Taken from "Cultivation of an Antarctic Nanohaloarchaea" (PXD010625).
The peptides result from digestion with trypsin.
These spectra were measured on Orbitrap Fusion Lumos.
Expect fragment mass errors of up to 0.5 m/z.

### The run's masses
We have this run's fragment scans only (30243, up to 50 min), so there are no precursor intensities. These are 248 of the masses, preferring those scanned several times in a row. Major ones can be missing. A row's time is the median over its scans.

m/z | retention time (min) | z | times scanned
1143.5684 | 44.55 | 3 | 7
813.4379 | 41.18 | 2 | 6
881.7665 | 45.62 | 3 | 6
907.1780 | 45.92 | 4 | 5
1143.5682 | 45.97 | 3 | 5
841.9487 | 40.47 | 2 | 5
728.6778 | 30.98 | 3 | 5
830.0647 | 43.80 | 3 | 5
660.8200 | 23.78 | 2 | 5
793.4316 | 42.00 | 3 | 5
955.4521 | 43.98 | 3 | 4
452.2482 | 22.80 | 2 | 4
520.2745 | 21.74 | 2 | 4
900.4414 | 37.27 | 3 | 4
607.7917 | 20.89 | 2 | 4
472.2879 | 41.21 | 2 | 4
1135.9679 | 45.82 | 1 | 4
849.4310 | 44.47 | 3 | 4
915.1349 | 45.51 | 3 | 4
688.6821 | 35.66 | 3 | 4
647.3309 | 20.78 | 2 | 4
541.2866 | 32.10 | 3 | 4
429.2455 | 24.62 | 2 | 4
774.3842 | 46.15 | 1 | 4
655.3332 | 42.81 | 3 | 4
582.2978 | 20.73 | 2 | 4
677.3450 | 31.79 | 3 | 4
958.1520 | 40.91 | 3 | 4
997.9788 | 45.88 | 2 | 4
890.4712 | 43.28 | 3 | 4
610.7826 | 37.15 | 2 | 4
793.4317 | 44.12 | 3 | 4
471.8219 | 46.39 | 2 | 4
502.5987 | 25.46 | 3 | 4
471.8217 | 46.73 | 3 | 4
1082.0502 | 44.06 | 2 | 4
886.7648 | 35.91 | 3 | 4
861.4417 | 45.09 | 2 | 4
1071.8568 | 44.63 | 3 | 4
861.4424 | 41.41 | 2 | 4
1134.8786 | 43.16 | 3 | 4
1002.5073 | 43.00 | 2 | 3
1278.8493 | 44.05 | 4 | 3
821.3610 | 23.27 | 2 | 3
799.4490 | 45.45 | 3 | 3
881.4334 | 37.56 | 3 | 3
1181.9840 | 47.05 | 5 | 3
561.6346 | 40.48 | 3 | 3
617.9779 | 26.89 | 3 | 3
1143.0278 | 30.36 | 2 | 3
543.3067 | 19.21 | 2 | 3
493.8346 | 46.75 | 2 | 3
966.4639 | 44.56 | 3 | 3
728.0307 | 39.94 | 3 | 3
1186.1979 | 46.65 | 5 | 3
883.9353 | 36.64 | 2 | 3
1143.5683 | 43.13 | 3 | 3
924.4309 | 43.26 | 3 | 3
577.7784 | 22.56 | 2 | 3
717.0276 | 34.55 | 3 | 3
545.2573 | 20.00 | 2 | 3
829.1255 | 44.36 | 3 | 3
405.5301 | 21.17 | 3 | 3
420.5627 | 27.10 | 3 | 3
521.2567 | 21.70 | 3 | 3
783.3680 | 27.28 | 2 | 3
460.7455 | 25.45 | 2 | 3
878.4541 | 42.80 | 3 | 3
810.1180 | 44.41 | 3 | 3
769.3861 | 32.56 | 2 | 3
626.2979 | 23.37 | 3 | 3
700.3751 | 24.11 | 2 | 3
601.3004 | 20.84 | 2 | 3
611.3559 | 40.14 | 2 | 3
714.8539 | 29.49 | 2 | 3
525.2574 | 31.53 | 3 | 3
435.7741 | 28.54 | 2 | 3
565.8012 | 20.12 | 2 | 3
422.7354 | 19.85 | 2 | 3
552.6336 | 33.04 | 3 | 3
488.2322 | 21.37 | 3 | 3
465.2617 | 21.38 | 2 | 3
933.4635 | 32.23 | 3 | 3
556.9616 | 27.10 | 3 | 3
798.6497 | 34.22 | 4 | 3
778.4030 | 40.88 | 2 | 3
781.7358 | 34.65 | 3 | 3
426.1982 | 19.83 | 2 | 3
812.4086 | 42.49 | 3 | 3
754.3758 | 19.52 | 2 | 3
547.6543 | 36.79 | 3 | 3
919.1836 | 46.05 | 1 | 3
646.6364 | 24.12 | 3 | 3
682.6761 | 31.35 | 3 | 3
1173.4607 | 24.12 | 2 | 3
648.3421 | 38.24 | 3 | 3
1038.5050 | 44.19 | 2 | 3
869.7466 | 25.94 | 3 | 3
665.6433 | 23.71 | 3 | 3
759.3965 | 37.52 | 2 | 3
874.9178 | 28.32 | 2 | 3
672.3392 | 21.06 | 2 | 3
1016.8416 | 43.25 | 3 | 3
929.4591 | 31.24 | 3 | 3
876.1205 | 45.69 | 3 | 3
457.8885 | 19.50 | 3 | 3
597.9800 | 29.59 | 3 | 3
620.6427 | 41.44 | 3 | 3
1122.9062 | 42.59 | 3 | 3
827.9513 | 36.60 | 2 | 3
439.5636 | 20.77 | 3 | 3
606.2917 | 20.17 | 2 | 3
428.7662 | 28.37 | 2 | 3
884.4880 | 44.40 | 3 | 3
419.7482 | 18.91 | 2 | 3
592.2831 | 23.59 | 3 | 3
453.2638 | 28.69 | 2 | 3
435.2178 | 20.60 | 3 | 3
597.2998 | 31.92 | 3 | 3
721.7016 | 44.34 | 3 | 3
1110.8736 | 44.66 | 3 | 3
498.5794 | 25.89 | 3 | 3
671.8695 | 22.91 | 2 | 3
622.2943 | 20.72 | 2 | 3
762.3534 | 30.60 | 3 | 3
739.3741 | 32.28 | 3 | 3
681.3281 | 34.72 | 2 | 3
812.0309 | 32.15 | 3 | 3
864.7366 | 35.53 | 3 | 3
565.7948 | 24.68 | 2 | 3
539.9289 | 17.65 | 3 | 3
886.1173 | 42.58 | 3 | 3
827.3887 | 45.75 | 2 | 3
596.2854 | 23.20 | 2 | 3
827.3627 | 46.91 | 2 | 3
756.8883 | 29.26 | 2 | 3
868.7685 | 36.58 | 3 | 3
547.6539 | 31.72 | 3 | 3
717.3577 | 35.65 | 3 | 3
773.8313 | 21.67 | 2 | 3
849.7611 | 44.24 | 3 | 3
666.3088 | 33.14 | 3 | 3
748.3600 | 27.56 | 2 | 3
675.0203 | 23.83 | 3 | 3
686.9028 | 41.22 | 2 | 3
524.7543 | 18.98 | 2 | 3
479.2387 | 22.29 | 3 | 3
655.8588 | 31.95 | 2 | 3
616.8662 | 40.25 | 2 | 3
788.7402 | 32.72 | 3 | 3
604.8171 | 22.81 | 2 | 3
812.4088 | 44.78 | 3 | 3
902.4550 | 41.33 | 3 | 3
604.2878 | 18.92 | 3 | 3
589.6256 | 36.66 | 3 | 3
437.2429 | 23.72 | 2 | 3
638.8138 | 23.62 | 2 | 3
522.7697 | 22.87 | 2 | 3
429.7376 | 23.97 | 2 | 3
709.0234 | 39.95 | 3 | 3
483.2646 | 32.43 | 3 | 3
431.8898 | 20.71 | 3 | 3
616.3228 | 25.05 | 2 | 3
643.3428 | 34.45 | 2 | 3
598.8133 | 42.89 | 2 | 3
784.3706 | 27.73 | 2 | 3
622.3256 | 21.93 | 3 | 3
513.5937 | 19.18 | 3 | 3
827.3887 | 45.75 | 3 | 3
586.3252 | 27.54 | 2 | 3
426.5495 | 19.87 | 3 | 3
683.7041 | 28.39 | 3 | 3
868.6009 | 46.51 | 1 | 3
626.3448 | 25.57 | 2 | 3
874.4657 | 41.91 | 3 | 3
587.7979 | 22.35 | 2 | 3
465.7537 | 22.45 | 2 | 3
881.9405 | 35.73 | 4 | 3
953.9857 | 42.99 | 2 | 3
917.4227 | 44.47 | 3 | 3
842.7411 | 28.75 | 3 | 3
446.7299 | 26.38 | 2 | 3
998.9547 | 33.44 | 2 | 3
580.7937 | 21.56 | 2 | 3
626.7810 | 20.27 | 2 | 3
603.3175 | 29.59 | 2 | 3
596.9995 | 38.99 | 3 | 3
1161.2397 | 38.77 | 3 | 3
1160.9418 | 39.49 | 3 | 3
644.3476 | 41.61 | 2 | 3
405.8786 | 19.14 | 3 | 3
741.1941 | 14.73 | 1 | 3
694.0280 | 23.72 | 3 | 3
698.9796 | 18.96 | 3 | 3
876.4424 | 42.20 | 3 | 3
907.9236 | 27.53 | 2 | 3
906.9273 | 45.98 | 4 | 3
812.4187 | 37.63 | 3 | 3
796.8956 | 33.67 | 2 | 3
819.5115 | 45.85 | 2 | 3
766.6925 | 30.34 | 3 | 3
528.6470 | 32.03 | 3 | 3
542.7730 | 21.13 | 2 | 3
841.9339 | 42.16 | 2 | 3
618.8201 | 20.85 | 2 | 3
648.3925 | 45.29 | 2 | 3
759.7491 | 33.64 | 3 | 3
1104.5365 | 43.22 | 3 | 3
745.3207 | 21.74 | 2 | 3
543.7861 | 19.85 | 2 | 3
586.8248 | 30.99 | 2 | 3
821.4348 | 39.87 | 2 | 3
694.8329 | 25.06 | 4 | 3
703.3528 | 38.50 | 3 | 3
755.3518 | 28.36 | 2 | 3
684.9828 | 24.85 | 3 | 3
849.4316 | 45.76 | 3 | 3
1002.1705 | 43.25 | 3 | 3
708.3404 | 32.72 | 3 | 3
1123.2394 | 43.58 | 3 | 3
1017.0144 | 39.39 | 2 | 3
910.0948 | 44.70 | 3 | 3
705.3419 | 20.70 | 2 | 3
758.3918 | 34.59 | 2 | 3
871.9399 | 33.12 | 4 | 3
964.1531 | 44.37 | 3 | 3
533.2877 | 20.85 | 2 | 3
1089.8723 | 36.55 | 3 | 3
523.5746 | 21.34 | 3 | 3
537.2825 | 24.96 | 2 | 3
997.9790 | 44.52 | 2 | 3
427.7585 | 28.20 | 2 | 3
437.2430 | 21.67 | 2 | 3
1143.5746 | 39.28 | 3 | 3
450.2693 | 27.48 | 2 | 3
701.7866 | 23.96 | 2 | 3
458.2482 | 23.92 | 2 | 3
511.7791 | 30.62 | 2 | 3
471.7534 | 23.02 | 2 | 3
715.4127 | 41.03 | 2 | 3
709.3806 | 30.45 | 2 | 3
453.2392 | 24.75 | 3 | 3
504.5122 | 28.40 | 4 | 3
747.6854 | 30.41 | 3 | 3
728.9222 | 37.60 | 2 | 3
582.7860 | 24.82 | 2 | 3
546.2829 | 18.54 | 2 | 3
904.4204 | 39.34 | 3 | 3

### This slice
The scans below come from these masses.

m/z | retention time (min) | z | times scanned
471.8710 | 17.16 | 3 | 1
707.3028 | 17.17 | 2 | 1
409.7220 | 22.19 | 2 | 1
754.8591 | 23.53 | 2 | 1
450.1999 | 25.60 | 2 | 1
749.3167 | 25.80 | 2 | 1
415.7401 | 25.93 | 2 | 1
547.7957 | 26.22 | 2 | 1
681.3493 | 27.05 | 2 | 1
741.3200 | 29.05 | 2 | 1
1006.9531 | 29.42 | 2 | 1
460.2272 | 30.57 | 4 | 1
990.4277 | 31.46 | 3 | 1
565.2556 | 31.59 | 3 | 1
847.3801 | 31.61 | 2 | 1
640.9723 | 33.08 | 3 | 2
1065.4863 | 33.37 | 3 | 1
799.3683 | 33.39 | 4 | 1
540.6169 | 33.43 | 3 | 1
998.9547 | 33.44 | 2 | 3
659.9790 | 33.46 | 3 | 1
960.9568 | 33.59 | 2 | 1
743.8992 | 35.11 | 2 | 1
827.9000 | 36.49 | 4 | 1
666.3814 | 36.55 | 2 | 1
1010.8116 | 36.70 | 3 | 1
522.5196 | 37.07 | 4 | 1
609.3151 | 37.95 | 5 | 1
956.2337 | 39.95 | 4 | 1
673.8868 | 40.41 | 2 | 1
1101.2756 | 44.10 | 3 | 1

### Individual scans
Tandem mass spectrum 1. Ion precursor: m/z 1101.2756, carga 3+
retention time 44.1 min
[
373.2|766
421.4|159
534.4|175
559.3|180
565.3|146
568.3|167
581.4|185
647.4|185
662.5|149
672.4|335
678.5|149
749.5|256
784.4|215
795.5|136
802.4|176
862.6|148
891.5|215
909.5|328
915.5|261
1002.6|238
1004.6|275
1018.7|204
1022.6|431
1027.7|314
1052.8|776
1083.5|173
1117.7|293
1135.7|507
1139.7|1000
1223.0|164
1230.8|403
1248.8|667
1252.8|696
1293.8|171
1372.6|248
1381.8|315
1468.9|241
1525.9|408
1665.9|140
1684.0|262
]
Interpretation: NLTESGPPLILLPTTAGTGSEISPVAILSVPEK [90%]
Fragment matches: 373.2 y3; 559.3 y5; 568.3 b11++; 672.4 y6; 891.5 b9-H2O; 909.5 b9; 1004.6 b10-H2O; 1018.7 y21-H2O++; 1022.6 b10; 1027.7 y21++; 1052.8 y10; 1117.7 b11-H2O; 1135.7 b11; 1139.7 y11; 1230.8 b12-H2O; 1248.8 b12; 1252.8 y12; 1372.6 b28++; 1381.8 y13; 1468.9 y14; 1525.9 y15; 1665.9 y17-H2O; 1684.0 y17

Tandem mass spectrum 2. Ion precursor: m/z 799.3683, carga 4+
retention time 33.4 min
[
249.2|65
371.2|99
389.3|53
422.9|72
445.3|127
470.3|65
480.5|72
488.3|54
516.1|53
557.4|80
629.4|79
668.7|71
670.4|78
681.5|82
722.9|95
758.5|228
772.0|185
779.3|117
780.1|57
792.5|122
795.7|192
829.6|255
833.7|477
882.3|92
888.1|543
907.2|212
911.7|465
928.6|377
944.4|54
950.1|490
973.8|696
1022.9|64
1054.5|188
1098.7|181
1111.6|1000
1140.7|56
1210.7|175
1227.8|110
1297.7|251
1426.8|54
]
Interpretation: EFADAYNAFYREC(+57.02)PVVTSDDEELRAAR [99%]
Fragment matches: 249.2 a2; 422.9 y7++; 445.3 b4-H2O; 480.5 y8++; 516.1 b5-H2O; 668.7 y17+++; 681.5 y12++; 722.9 y18+++; 772.0 y19+++; 779.3 y14++; 795.7 y20+++; 833.7 y21+++; 882.3 b8; 888.1 y22+++; 911.7 y23+++; 950.1 y24+++; 973.8 y25+++

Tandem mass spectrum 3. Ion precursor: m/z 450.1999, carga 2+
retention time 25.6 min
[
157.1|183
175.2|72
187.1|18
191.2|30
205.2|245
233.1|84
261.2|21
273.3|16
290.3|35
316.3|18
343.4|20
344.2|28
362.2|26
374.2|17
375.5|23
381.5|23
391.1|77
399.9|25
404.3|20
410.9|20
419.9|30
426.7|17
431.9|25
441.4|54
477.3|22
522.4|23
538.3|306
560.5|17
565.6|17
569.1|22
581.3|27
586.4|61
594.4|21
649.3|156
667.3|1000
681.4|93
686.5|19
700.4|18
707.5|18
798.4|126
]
Interpretation: TMEFTDR [99%]
Fragment matches: 157.1 y1-H2O; 175.2 y1; 205.2 a2; 233.1 b2; 290.3 y2; 344.2 b3-H2O; 362.2 b3; 391.1 y3; 441.4 p-H2O++; 538.3 y4; 649.3 y5-H2O; 667.3 y5; 798.4 y6

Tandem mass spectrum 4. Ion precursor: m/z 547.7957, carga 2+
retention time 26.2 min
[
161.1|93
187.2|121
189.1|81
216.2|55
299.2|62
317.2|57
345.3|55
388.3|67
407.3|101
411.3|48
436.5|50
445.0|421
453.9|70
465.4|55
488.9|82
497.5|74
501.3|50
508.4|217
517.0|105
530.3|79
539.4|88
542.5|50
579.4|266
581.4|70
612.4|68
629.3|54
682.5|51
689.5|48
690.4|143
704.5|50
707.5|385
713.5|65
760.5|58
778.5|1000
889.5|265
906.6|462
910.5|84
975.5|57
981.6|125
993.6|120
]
Interpretation: TSQAQATFIK [99%]
Fragment matches: 161.1 a2; 189.1 b2; 299.2 b3-H2O; 317.2 b3; 388.3 b4; 407.3 y3; 445.0 y8-H2O++; 453.9 y8++; 497.5 y9++; 508.4 y4; 579.4 y5; 689.5 y6-H2O; 690.4 y6-NH3; 707.5 y6; 760.5 y7-H2O; 778.5 y7; 889.5 y8-NH3; 906.6 y8; 975.5 y9-H2O; 993.6 y9

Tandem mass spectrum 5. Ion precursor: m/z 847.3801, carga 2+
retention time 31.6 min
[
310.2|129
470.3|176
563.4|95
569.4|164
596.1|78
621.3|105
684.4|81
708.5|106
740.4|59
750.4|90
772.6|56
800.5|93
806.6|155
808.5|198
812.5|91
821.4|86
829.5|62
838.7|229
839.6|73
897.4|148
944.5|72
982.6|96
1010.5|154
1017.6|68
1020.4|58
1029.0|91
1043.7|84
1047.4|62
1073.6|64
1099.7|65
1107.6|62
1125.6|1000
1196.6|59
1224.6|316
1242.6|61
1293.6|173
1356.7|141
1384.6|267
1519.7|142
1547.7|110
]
Interpretation: YDRADEFLDVC(+57.02)YK [99%]
Fragment matches: 310.2 y2; 470.3 y3; 563.4 b9++; 569.4 y4; 621.3 b5; 684.4 y5; 708.5 y11++; 750.4 b6; 838.7 p-H2O++; 897.4 b7; 944.5 y7; 982.6 a8; 1010.5 b8; 1073.6 y8; 1107.6 b9-H2O; 1125.6 b9; 1196.6 a10; 1224.6 b10; 1242.6 y10-NH3; 1356.7 a11; 1384.6 b11; 1519.7 a12; 1547.7 b12

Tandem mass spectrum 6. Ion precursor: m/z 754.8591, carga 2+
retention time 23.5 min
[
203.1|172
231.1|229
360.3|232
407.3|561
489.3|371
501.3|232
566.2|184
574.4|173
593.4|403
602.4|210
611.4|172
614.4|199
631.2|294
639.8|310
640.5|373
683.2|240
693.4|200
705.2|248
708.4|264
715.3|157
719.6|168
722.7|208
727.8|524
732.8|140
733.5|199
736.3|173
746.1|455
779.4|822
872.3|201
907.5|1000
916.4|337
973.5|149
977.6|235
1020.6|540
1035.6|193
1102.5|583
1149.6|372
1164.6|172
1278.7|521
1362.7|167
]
Interpretation: TEEDLKAEGEPYK [90%]
Fragment matches: 203.1 a2; 231.1 b2; 360.3 b3; 407.3 y3; 593.4 y5; 639.8 y11++; 746.1 p-H2O++; 916.4 b8; 973.5 b9; 1102.5 b10; 1149.6 y10; 1278.7 y11; 1362.7 b12

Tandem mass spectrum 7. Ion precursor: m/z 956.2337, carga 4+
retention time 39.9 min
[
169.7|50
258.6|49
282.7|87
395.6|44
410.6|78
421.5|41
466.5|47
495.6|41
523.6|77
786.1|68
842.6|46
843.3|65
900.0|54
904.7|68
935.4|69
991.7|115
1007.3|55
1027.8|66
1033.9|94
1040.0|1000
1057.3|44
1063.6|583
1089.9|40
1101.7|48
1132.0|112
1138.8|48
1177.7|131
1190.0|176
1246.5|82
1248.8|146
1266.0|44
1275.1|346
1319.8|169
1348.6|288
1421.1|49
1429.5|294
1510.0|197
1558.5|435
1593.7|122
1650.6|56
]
Interpretation: IGAPAIIAPC(+57.02)YFGIDMATREELIAADASTEEIREK [99%]
Fragment matches: 410.6 b5; 495.6 a6; 523.6 b6; 904.7 y7; 991.7 y8; 1132.0 y20++; 1177.7 y10; 1190.0 y21++; 1246.5 y22++; 1248.8 y11; 1266.0 y23-H2O++; 1275.1 y23++; 1319.8 y12; 1348.6 y24++; 1421.1 y25-H2O++; 1510.0 y26++; 1558.5 y27++; 1593.7 y28++; 1650.6 y29++

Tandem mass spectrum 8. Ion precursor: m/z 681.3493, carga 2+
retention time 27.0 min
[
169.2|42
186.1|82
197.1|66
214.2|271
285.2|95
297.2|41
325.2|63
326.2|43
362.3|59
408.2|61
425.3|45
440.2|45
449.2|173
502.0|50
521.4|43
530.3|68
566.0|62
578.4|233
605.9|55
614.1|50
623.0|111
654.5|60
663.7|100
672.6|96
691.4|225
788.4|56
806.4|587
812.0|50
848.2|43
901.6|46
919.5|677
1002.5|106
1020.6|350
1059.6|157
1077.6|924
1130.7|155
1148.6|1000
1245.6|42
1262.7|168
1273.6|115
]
Interpretation: VNAGTLDIESSQK [99%]
Fragment matches: 186.1 a2; 197.1 b2-NH3; 214.2 b2; 285.2 b3; 325.2 b4-NH3; 362.3 y3; 425.3 b5-H2O; 449.2 y4; 502.0 y9-H2O++; 530.3 y10-H2O++; 578.4 y5; 623.0 y12-H2O++; 672.6 p-H2O++; 691.4 y6; 788.4 y7-H2O; 806.4 y7; 901.6 y8-H2O; 919.5 y8; 1002.5 y9-H2O; 1020.6 y9; 1059.6 y10-H2O or a11; 1077.6 y10; 1130.7 y11-H2O; 1148.6 y11; 1245.6 y12-NH3; 1262.7 y12

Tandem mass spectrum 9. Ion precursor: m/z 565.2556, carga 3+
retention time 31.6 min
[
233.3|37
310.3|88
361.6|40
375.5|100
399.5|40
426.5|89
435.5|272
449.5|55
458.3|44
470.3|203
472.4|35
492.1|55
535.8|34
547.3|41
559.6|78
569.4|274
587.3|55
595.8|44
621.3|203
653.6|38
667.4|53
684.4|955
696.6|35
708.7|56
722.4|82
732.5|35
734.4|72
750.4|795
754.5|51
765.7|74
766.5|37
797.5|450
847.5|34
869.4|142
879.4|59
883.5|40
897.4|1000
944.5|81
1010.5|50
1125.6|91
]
The same neutral mass as scan 5, in a different charge state and at about the same time. Shared peaks include scan 5's b7, b8, b9, y2, y3, y4, y5 and y7.
Interpretation: YDRADEFLDVC(+57.02)YK [99%]
Fragment matches: 310.3 y2; 375.5 b6++; 399.5 y6++; 435.5 b3; 449.5 b7++; 470.3 y3; 569.4 y4; 621.3 b5; 667.4 y5-NH3; 684.4 y5; 722.4 a6; 732.5 b6-H2O; 750.4 b6; 797.5 y6; 869.4 a7; 879.4 b7-H2O; 897.4 b7; 944.5 y7; 1010.5 b8; 1125.6 b9

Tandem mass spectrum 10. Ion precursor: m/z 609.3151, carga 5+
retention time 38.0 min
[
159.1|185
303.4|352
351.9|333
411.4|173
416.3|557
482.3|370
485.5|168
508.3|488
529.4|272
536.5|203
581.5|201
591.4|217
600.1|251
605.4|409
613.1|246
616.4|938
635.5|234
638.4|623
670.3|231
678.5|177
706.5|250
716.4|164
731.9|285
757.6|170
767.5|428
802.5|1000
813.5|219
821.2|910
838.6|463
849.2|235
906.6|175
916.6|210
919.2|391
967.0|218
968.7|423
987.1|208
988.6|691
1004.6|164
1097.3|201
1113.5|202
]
Interpretation: SGHLLPPFGEAVGERVADELEAEGVAVHR with an M+1 precursor [99%]
Fragment matches: 303.4 b6++; 351.9 b7++; 411.4 y3; 482.3 y4; 508.3 b5; 581.5 y5; 605.4 b6; 613.1 y17+++; 638.4 y6; 731.9 y21+++; 767.5 y7; 802.5 b23+++; 821.2 b24+++; 838.6 y8; 906.6 b9; 919.2 y17++; 968.7 y18++; 1097.3 y21++

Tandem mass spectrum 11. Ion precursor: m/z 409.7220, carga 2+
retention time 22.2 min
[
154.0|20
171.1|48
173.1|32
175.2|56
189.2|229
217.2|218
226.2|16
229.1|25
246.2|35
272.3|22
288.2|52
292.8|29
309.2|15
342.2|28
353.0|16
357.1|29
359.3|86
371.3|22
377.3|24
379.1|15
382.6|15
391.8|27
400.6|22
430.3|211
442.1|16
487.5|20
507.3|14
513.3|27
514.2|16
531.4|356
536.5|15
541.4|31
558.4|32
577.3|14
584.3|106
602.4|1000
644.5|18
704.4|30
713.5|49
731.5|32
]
Interpretation: SEATALAR [99%]
Fragment matches: 175.2 y1; 189.2 a2; 217.2 b2; 229.1 y2-NH3; 246.2 y2; 288.2 b3; 342.2 y3-NH3; 359.3 y3; 371.3 b4-H2O; 430.3 y4; 513.3 y5-H2O; 531.4 y5; 584.3 y6-H2O; 602.4 y6; 713.5 y7-H2O; 731.5 y7

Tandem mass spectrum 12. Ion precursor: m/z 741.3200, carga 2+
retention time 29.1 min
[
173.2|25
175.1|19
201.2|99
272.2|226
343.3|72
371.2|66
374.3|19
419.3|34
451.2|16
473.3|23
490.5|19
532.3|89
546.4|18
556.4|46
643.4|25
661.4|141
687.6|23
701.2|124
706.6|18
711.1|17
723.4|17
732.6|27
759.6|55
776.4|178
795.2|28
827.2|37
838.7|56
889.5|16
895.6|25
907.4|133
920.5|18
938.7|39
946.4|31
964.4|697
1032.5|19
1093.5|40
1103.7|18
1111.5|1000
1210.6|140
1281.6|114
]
Interpretation: AEAVFGMDEGGNER [99%]
Fragment matches: 173.2 a2; 175.1 y1; 201.2 b2; 272.2 b3; 343.3 a4; 371.2 b4; 532.3 y5; 556.4 y10++; 643.4 y6-H2O; 661.4 y6; 732.6 p-H2O++; 776.4 y7; 907.4 y8; 946.4 y9-H2O; 964.4 y9; 1093.5 y10-H2O; 1111.5 y10; 1210.6 y11; 1281.6 y12

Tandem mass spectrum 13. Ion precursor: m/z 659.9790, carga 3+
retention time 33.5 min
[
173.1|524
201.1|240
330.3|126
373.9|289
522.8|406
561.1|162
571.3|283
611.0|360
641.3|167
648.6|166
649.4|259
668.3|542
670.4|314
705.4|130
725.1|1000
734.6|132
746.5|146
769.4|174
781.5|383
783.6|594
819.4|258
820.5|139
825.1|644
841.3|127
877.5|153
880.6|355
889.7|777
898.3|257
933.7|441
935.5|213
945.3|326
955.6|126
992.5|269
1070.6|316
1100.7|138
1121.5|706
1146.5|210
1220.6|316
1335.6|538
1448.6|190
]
Interpretation: SLESILDVEDD(+57.02)EADKSR [25%]; SLESILDVED(+57.02)DEADKSR [25%]; SLESILDVE(+57.02)DDEADKSR [15%]
Fragment matches (best match): 173.1 a2; 201.1 b2; 330.3 b3; 561.1 y9++; 611.0 y10++; 668.3 y11++; 705.4 y6; 725.1 y12++; 781.5 y13++; 825.1 y14++; 877.5 y7; 880.6 y15-H2O++; 889.7 y15++; 992.5 y8; 1121.5 y9; 1220.6 y10; 1335.6 y11; 1448.6 y12

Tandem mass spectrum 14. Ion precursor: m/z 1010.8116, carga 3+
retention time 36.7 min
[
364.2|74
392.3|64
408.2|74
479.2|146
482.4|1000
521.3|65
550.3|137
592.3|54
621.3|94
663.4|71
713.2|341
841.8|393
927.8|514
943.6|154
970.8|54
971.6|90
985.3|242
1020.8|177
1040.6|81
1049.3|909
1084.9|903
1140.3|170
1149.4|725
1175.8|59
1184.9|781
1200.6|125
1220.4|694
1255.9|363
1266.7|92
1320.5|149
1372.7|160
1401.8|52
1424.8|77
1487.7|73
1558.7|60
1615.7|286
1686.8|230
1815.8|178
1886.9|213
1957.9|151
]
Interpretation: IDYEAAAEAGADGDAADAAIEWTRDPLPR [99%]
Fragment matches: 364.2 a3; 392.3 b3; 482.4 y4; 521.3 b4; 592.3 b5; 663.4 b6; 713.2 y12++; 841.8 y15++; 927.8 y17++; 985.3 y18++; 1020.8 y19++; 1040.6 y8; 1049.3 y20++; 1084.9 y21++; 1140.3 y22-H2O++; 1149.4 y22++; 1175.8 y23-H2O++; 1184.9 y23++; 1220.4 y24++; 1255.9 y25++; 1320.5 y26++; 1401.8 y27++; 1424.8 y12

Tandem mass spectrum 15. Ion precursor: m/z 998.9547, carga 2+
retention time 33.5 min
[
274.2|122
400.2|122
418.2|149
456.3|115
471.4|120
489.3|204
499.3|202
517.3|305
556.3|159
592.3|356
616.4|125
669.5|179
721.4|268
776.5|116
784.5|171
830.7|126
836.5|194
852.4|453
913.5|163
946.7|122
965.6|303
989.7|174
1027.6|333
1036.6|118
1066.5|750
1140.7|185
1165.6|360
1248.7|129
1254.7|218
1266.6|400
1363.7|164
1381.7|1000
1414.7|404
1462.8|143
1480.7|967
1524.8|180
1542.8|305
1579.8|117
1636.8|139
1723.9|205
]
Interpretation: SGESGVVDTVTLMEGEDGSK [99%]
Fragment matches: 274.2 b3; 400.2 b5-H2O; 418.2 b5; 489.3 a6; 499.3 b6-H2O; 517.3 b6; 592.3 y6; 616.4 b7; 721.4 y7; 852.4 y8; 913.5 b10-H2O; 946.7 y19-H2O++; 965.6 y9; 1066.5 y10; 1165.6 y11; 1248.7 y12-H2O or a13; 1266.6 y12; 1363.7 y13-H2O; 1381.7 y13; 1462.8 b15; 1480.7 y14; 1579.8 y15; 1636.8 y16; 1723.9 y17

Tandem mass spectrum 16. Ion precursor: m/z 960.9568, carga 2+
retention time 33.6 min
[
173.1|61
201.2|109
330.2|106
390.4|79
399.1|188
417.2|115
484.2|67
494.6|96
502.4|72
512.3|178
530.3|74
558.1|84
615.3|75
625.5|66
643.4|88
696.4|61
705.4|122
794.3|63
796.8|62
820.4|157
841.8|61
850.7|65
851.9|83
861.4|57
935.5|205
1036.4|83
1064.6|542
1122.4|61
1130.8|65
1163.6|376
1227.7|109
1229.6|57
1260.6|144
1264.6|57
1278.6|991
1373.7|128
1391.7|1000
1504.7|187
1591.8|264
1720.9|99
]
Interpretation: SLESILDVEDDEADKSR [99%]
Fragment matches: 173.1 a2; 201.2 b2; 330.2 b3; 390.4 y3; 399.1 b4-H2O; 417.2 b4; 502.4 a5; 512.3 b5-H2O; 530.3 b5; 615.3 a6; 625.5 b6-H2O; 643.4 b6; 696.4 y12++; 705.4 y6; 820.4 y7; 851.9 y15-H2O++; 935.5 y8; 1064.6 y9; 1163.6 y10; 1260.6 y11-H2O; 1278.6 y11; 1373.7 y12-H2O; 1391.7 y12; 1504.7 y13; 1591.8 y14; 1720.9 y15

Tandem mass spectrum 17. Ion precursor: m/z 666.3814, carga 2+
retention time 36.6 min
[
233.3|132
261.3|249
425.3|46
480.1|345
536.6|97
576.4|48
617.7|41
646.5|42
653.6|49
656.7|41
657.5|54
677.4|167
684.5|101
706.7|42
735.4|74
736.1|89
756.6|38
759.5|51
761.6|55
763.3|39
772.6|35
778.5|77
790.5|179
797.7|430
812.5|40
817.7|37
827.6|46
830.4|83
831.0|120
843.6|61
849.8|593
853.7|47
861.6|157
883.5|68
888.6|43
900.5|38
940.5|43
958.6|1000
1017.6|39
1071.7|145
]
Interpretation: FLLPAITAETGAK [99%]
Fragment matches: 233.3 a2; 261.3 b2; 480.1 y10++; 536.6 y11++; 576.4 y6; 657.5 p-H2O++; 677.4 y7; 756.6 b7; 772.6 y8-H2O; 790.5 y8; 827.6 b8; 843.6 y9-H2O; 861.6 y9; 940.5 y10-H2O; 958.6 y10; 1071.7 y11

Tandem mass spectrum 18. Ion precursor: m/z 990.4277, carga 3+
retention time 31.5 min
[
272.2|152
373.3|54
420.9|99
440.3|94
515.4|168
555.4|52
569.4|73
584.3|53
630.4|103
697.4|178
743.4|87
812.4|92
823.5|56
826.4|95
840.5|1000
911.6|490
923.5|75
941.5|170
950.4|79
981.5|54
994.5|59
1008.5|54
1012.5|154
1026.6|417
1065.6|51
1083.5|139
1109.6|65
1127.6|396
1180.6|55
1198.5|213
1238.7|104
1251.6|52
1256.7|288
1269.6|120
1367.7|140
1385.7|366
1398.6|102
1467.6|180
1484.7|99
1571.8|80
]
Interpretation: AADDPNLDEAADAESVEETDAPLDNEPR [99%]
Fragment matches: 272.2 y2; 373.3 b4; 420.9 y7++; 515.4 y4; 555.4 y10-H2O++; 584.3 b6; 630.4 y5; 697.4 b7; 743.4 y6; 812.4 b8; 823.5 y7-NH3; 840.5 y7; 911.6 y8; 923.5 b9-H2O; 941.5 b9; 994.5 b10-H2O; 1008.5 y9-H2O; 1012.5 b10; 1026.6 y9; 1083.5 b11; 1109.6 y10-H2O; 1127.6 y10; 1180.6 b12-H2O; 1198.5 b12; 1238.7 y11-H2O; 1251.6 b13-H2O; 1256.7 y11; 1269.6 b13; 1367.7 y12-H2O; 1385.7 y12; 1398.6 b14; 1467.6 b15-H2O or y13-NH3; 1484.7 y13; 1571.8 y14

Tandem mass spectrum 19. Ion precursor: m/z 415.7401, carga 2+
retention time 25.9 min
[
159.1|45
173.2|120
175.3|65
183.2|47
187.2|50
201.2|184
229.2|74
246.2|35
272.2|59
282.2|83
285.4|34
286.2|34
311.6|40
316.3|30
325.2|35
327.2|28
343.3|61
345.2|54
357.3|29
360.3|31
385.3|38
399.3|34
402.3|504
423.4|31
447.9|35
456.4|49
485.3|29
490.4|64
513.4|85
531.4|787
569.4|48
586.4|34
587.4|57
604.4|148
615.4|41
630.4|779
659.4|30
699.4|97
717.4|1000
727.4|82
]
Interpretation: LSVEGVAR [99%]
Fragment matches: 173.2 a2; 175.3 y1; 183.2 b2-H2O; 201.2 b2; 229.2 y2-NH3; 246.2 y2; 272.2 a3; 282.2 b3-H2O; 345.2 y3; 385.3 y4-NH3; 402.3 y4; 513.4 y5-H2O; 531.4 y5; 630.4 y6; 699.4 y7-H2O; 717.4 y7

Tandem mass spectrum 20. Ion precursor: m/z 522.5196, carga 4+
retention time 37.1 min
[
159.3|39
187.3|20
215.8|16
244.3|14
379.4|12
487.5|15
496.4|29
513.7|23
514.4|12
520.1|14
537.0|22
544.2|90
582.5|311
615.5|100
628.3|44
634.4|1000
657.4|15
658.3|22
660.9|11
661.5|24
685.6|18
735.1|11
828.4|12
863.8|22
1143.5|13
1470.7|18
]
Interpretation: DAGVDAVRDDVSEIVDRVR with an M+1 precursor [99%]
Fragment matches: 159.3 a2; 187.3 b2; 244.3 b3; 537.0 y9++; 582.5 y15+++; 615.5 y16+++; 628.3 b7; 634.4 y17+++; 863.8 y15-H2O++

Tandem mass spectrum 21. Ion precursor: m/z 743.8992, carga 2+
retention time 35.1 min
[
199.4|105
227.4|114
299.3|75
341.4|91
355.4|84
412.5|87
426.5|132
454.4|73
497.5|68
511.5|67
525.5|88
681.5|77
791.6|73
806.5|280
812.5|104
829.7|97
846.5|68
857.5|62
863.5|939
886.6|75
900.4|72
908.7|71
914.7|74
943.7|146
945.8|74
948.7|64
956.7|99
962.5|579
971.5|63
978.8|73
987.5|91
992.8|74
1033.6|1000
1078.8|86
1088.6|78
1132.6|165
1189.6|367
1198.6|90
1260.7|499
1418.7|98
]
Interpretation: LLAGVAVGPFEEER [99%]
Fragment matches: 199.4 a2; 227.4 b2; 355.4 b4; 426.5 a5; 454.4 b5; 497.5 a6; 525.5 b6; 681.5 b8; 806.5 y6; 846.5 y7-NH3; 863.5 y7; 962.5 y8; 1033.6 y9; 1132.6 y10; 1189.6 y11; 1260.7 y12

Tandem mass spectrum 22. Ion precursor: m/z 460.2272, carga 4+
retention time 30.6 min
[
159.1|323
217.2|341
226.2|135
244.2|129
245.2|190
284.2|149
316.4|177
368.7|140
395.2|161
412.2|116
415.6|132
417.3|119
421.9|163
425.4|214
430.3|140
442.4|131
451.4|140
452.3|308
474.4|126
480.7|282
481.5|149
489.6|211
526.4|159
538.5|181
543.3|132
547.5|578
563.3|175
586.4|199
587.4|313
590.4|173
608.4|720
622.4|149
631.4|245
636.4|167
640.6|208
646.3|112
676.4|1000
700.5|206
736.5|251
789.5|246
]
Interpretation: ENWEWDEIKPQVHK [99%]
Fragment matches: 159.1 W immonium; 244.2 b2; 284.2 y2; 412.2 b3-H2O; 425.4 y7++; 430.3 b3; 547.5 y9++; 590.4 y5-H2O; 608.4 y5; 640.6 y10++; 736.5 y6

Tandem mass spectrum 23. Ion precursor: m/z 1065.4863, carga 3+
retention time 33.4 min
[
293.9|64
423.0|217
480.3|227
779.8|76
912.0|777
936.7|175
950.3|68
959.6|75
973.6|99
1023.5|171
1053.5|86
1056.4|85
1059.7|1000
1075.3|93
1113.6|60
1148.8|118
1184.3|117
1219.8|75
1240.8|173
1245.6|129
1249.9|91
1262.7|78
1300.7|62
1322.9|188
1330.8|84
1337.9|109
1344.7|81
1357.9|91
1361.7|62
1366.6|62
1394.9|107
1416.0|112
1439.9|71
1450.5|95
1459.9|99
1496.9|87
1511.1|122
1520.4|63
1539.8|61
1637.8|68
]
Same neutral mass as scan 2, at another charge and at about the same time. Recurring here: scan 2's y7++, y8++, y14++ and y25+++.
Interpretation: EFADAYNAFYREC(+57.02)PVVTSDDEELRAAR [99%]
Fragment matches: 293.9 y5++; 423.0 y7++; 480.3 y8++; 779.8 y14++; 959.6 y8; 973.6 y25+++; 1056.4 y9-H2O; 1059.7 p-H2O+++; 1240.8 b21++ or y21-H2O++; 1245.6 y11-NH3; 1249.9 y21++; 1262.7 y11; 1344.7 y12-NH3; 1357.9 y23-H2O++ or y23-NH3++; 1366.6 y23++; 1439.9 b24++; 1459.9 y25++; 1511.1 b26++; 1539.8 y14-H2O; 1637.8 b13

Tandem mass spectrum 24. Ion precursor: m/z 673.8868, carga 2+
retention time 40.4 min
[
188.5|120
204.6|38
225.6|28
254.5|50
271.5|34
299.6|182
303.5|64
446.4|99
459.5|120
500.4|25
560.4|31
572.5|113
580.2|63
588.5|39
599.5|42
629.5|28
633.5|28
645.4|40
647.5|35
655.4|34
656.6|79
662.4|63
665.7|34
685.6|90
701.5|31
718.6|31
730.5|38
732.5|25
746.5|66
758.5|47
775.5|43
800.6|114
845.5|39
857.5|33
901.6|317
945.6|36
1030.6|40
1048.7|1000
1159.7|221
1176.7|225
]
Interpretation: INAFNWAKVRK [50%]
Fragment matches: 303.5 y2; 446.4 b4; 560.4 b5; 718.6 a6; 746.5 b6; 800.6 b7-NH3; 901.6 y7; 945.6 b8; 1048.7 y8

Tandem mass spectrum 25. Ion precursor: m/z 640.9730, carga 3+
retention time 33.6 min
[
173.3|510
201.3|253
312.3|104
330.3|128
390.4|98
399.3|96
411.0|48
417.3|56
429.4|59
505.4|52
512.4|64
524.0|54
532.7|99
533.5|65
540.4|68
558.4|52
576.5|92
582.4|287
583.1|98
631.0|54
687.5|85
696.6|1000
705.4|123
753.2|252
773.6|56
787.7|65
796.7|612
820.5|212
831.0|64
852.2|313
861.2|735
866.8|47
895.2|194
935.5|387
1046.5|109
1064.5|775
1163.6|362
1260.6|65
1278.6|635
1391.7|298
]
The same neutral mass as scan 16, at another charge and at about the same time. Shared peaks include that scan's y6, y7, y8, y9, y10, y11, y12 and y12++.
Interpretation: SLESILDVEDDEADKSR [99%]
Fragment matches: 173.3 a2; 201.3 b2; 312.3 b3-H2O; 330.3 b3; 390.4 y3; 399.3 b4-H2O; 411.0 y7++; 417.3 b4; 429.4 b8++; 505.4 y4; 512.4 b5-H2O; 532.7 y9++; 558.4 y5-H2O; 576.5 y5; 582.4 y10++; 631.0 y11-H2O++; 687.5 y12-H2O++ or y6-H2O; 696.6 y12++; 705.4 y6; 753.2 y13++; 787.7 y14-H2O++; 796.7 y14++; 820.5 y7; 852.2 y15-H2O++; 861.2 y15++; 935.5 y8; 1046.5 y9-H2O; 1064.5 y9; 1163.6 y10; 1260.6 y11-H2O; 1278.6 y11; 1391.7 y12

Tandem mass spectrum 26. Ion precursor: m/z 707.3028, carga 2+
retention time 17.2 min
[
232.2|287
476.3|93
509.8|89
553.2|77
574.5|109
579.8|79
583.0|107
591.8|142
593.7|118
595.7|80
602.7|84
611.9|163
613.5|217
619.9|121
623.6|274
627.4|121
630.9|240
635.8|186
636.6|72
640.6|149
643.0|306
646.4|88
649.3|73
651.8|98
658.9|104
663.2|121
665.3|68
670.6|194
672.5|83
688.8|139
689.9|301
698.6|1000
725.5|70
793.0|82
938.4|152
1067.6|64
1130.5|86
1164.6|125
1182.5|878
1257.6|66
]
Interpretation: EHEEAARDEDGR [99%]
Fragment matches: 232.2 y2; 476.3 y4; 509.8 y9++; 574.5 y10++; 591.8 b10++; 643.0 y11++; 649.3 b6-H2O; 698.6 p-H2O++; 938.4 b8; 1067.6 b9; 1130.5 y10-NH3; 1164.6 b10-H2O; 1182.5 b10

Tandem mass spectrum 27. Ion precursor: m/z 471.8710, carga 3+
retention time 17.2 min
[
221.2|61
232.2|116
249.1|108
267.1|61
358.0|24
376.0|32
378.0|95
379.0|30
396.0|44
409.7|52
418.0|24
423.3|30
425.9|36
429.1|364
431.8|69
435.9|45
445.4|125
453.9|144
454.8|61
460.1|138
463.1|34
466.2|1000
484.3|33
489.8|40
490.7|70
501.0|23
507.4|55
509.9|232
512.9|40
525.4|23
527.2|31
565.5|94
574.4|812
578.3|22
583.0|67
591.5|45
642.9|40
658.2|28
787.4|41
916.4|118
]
The same neutral mass as scan 26, at another charge and at about the same time. Shared peaks include that scan's y2, y9++, y10++ and y11++.
Interpretation: EHEEAARDEDGR [99%]
Fragment matches: 232.2 y2; 249.1 b2-H2O; 267.1 b2; 378.0 b3-H2O; 379.0 b3-H2O isotope; 409.7 y7++; 429.1 y11+++; 445.4 y8++; 466.2 p-H2O+++; 509.9 y9++; 565.5 y10-H2O++; 574.4 y10++; 578.3 b5-H2O; 642.9 y11++

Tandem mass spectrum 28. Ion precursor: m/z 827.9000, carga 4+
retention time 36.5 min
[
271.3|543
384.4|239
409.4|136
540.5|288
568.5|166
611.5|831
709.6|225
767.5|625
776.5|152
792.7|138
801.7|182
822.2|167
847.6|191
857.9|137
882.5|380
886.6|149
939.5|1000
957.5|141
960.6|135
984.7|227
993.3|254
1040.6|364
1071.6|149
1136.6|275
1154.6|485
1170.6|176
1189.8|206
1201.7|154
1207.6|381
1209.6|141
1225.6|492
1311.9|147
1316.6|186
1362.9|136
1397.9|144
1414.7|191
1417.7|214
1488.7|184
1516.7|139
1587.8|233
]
Interpretation: NGVILATGGMGQVFDHTTNAVANTGDGVAMAYR [90%]
Fragment matches: 271.3 b3; 384.4 b4; 409.4 y3; 540.5 y4 or a6; 568.5 b6; 611.5 y5; 767.5 y7; 847.6 y17-H2O++; 882.5 y8; 886.6 a10; 939.5 y9; 957.5 b19++; 993.3 b20++; 1040.6 y10; 1071.6 a12; 1136.6 y11-H2O; 1154.6 y11; 1207.6 y12-H2O; 1225.6 y12; 1311.9 y26-H2O++; 1397.9 y28-H2O++

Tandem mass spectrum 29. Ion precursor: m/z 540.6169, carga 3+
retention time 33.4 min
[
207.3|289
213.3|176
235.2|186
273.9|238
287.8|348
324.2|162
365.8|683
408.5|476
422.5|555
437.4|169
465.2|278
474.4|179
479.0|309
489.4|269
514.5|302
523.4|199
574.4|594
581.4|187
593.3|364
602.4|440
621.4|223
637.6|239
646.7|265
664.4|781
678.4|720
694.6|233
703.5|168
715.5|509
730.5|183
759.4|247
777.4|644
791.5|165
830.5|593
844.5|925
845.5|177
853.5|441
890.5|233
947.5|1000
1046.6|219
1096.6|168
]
Interpretation: HWLHVGLLAMEGEK [99%]
Fragment matches: 287.8 b4++; 324.2 b2; 365.8 b6++; 422.5 b7++; 437.4 b3 or y8-NH3++; 474.4 y9++; 479.0 b8++; 514.5 b9++; 574.4 b4; 593.3 y5; 664.4 y6; 730.5 b6; 759.4 y7-H2O; 777.4 y7; 890.5 y8; 947.5 y9; 1046.6 y10

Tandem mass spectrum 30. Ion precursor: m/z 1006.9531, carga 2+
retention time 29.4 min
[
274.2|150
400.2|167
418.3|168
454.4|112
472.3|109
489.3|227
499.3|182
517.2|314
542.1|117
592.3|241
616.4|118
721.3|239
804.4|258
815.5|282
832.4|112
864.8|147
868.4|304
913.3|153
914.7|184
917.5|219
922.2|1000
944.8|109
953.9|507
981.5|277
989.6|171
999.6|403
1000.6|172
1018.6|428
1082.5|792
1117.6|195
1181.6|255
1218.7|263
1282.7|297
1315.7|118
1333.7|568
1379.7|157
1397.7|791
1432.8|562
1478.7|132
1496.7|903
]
Compared with scan 15, this peptide measures about 16.00 Da heavier. Recurring here: that scan's b5, b6, b7, y6 and y7. Shifted by that mass: that scan's b15 to 1478.7, y8 to 868.4, y9 to 981.5, y10 to 1082.5, y11 to 1181.6.
Interpretation: SGESGVVDTVTLM(+15.99)EGEDGSK [99%]
Fragment matches: 274.2 b3 or y3-NH3; 400.2 b5-H2O; 418.3 b5; 489.3 a6; 499.3 b6-H2O; 517.2 b6; 542.1 y10++; 592.3 y6; 616.4 b7; 721.3 y7; 804.4 a9; 832.4 b9; 868.4 y8; 981.5 y9; 1082.5 y10; 1117.6 a12; 1181.6 y11; 1282.7 y12; 1379.7 y13-H2O; 1397.7 y13; 1478.7 b15; 1496.7 y14

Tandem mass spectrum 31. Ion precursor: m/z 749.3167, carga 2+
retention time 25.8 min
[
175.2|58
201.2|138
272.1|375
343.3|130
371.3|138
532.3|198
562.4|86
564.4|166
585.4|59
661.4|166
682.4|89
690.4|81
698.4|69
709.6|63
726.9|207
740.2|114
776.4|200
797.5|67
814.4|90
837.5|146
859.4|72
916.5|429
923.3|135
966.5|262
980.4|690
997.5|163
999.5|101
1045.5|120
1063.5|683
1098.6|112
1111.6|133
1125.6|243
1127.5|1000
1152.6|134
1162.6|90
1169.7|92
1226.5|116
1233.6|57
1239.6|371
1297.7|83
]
Against scan 12, the neutral mass is about 15.99 Da heavier. Shared peaks include that scan's b2, b3, b4, y1, y5, y6 and y7. Shifted by that mass, divided by the ion's charge: scan 12's y8 to 923.3, y9 to 980.4, y10 to 1127.5, y10++ to 564.4, y11 to 1226.5.
Interpretation: AEAVFGM(+15.99)DEGGNER [99%]
Fragment matches: 175.2 y1; 201.2 b2; 272.1 b3; 343.3 a4; 371.3 b4; 532.3 y5; 564.4 y10++; 661.4 y6; 740.2 p-H2O++; 776.4 y7; 837.5 b8; 923.3 y8; 966.5 b9; 980.4 y9; 1127.5 y10; 1226.5 y11; 1297.7 y12

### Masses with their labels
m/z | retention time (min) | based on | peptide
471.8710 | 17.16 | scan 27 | EHEEAARDEDGR
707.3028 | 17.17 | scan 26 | EHEEAARDEDGR
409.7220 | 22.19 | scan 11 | SEATALAR
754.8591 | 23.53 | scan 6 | TEEDLKAEGEPYK
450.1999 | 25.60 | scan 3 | TMEFTDR
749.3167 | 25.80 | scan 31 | AEAVFGM(+15.99)DEGGNER
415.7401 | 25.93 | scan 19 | LSVEGVAR
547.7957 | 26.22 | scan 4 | TSQAQATFIK
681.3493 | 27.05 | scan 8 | VNAGTLDIESSQK
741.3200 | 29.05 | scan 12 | AEAVFGMDEGGNER
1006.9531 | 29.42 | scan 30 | SGESGVVDTVTLM(+15.99)EGEDGSK
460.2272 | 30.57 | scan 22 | ENWEWDEIKPQVHK
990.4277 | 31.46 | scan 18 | AADDPNLDEAADAESVEETDAPLDNEPR
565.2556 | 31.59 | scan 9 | YDRADEFLDVC(+57.02)YK
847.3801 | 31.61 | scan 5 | YDRADEFLDVC(+57.02)YK
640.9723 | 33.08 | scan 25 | SLESILDVEDDEADKSR
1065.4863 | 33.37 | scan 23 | EFADAYNAFYREC(+57.02)PVVTSDDEELRAAR
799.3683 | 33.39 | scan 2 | EFADAYNAFYREC(+57.02)PVVTSDDEELRAAR
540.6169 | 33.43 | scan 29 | HWLHVGLLAMEGEK
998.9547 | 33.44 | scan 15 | SGESGVVDTVTLMEGEDGSK
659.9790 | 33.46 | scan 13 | SLESILDVEDD(+57.02)EADKSR (only a guess)
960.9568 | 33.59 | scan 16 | SLESILDVEDDEADKSR
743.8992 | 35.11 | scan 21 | LLAGVAVGPFEEER
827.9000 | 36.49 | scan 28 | NGVILATGGMGQVFDHTTNAVANTGDGVAMAYR
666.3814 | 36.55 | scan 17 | FLLPAITAETGAK
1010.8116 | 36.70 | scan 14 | IDYEAAAEAGADGDAADAAIEWTRDPLPR
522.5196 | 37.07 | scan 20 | DAGVDAVRDDVSEIVDRVR with an M+1 precursor
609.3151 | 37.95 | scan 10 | SGHLLPPFGEAVGERVADELEAEGVAVHR with an M+1 precursor
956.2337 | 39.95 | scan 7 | IGAPAIIAPC(+57.02)YFGIDMATREELIAADASTEEIREK
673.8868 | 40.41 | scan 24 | INAFNWAKVRK (only a guess)
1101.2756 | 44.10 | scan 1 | NLTESGPPLILLPTTAGTGSEISPVAILSVPEK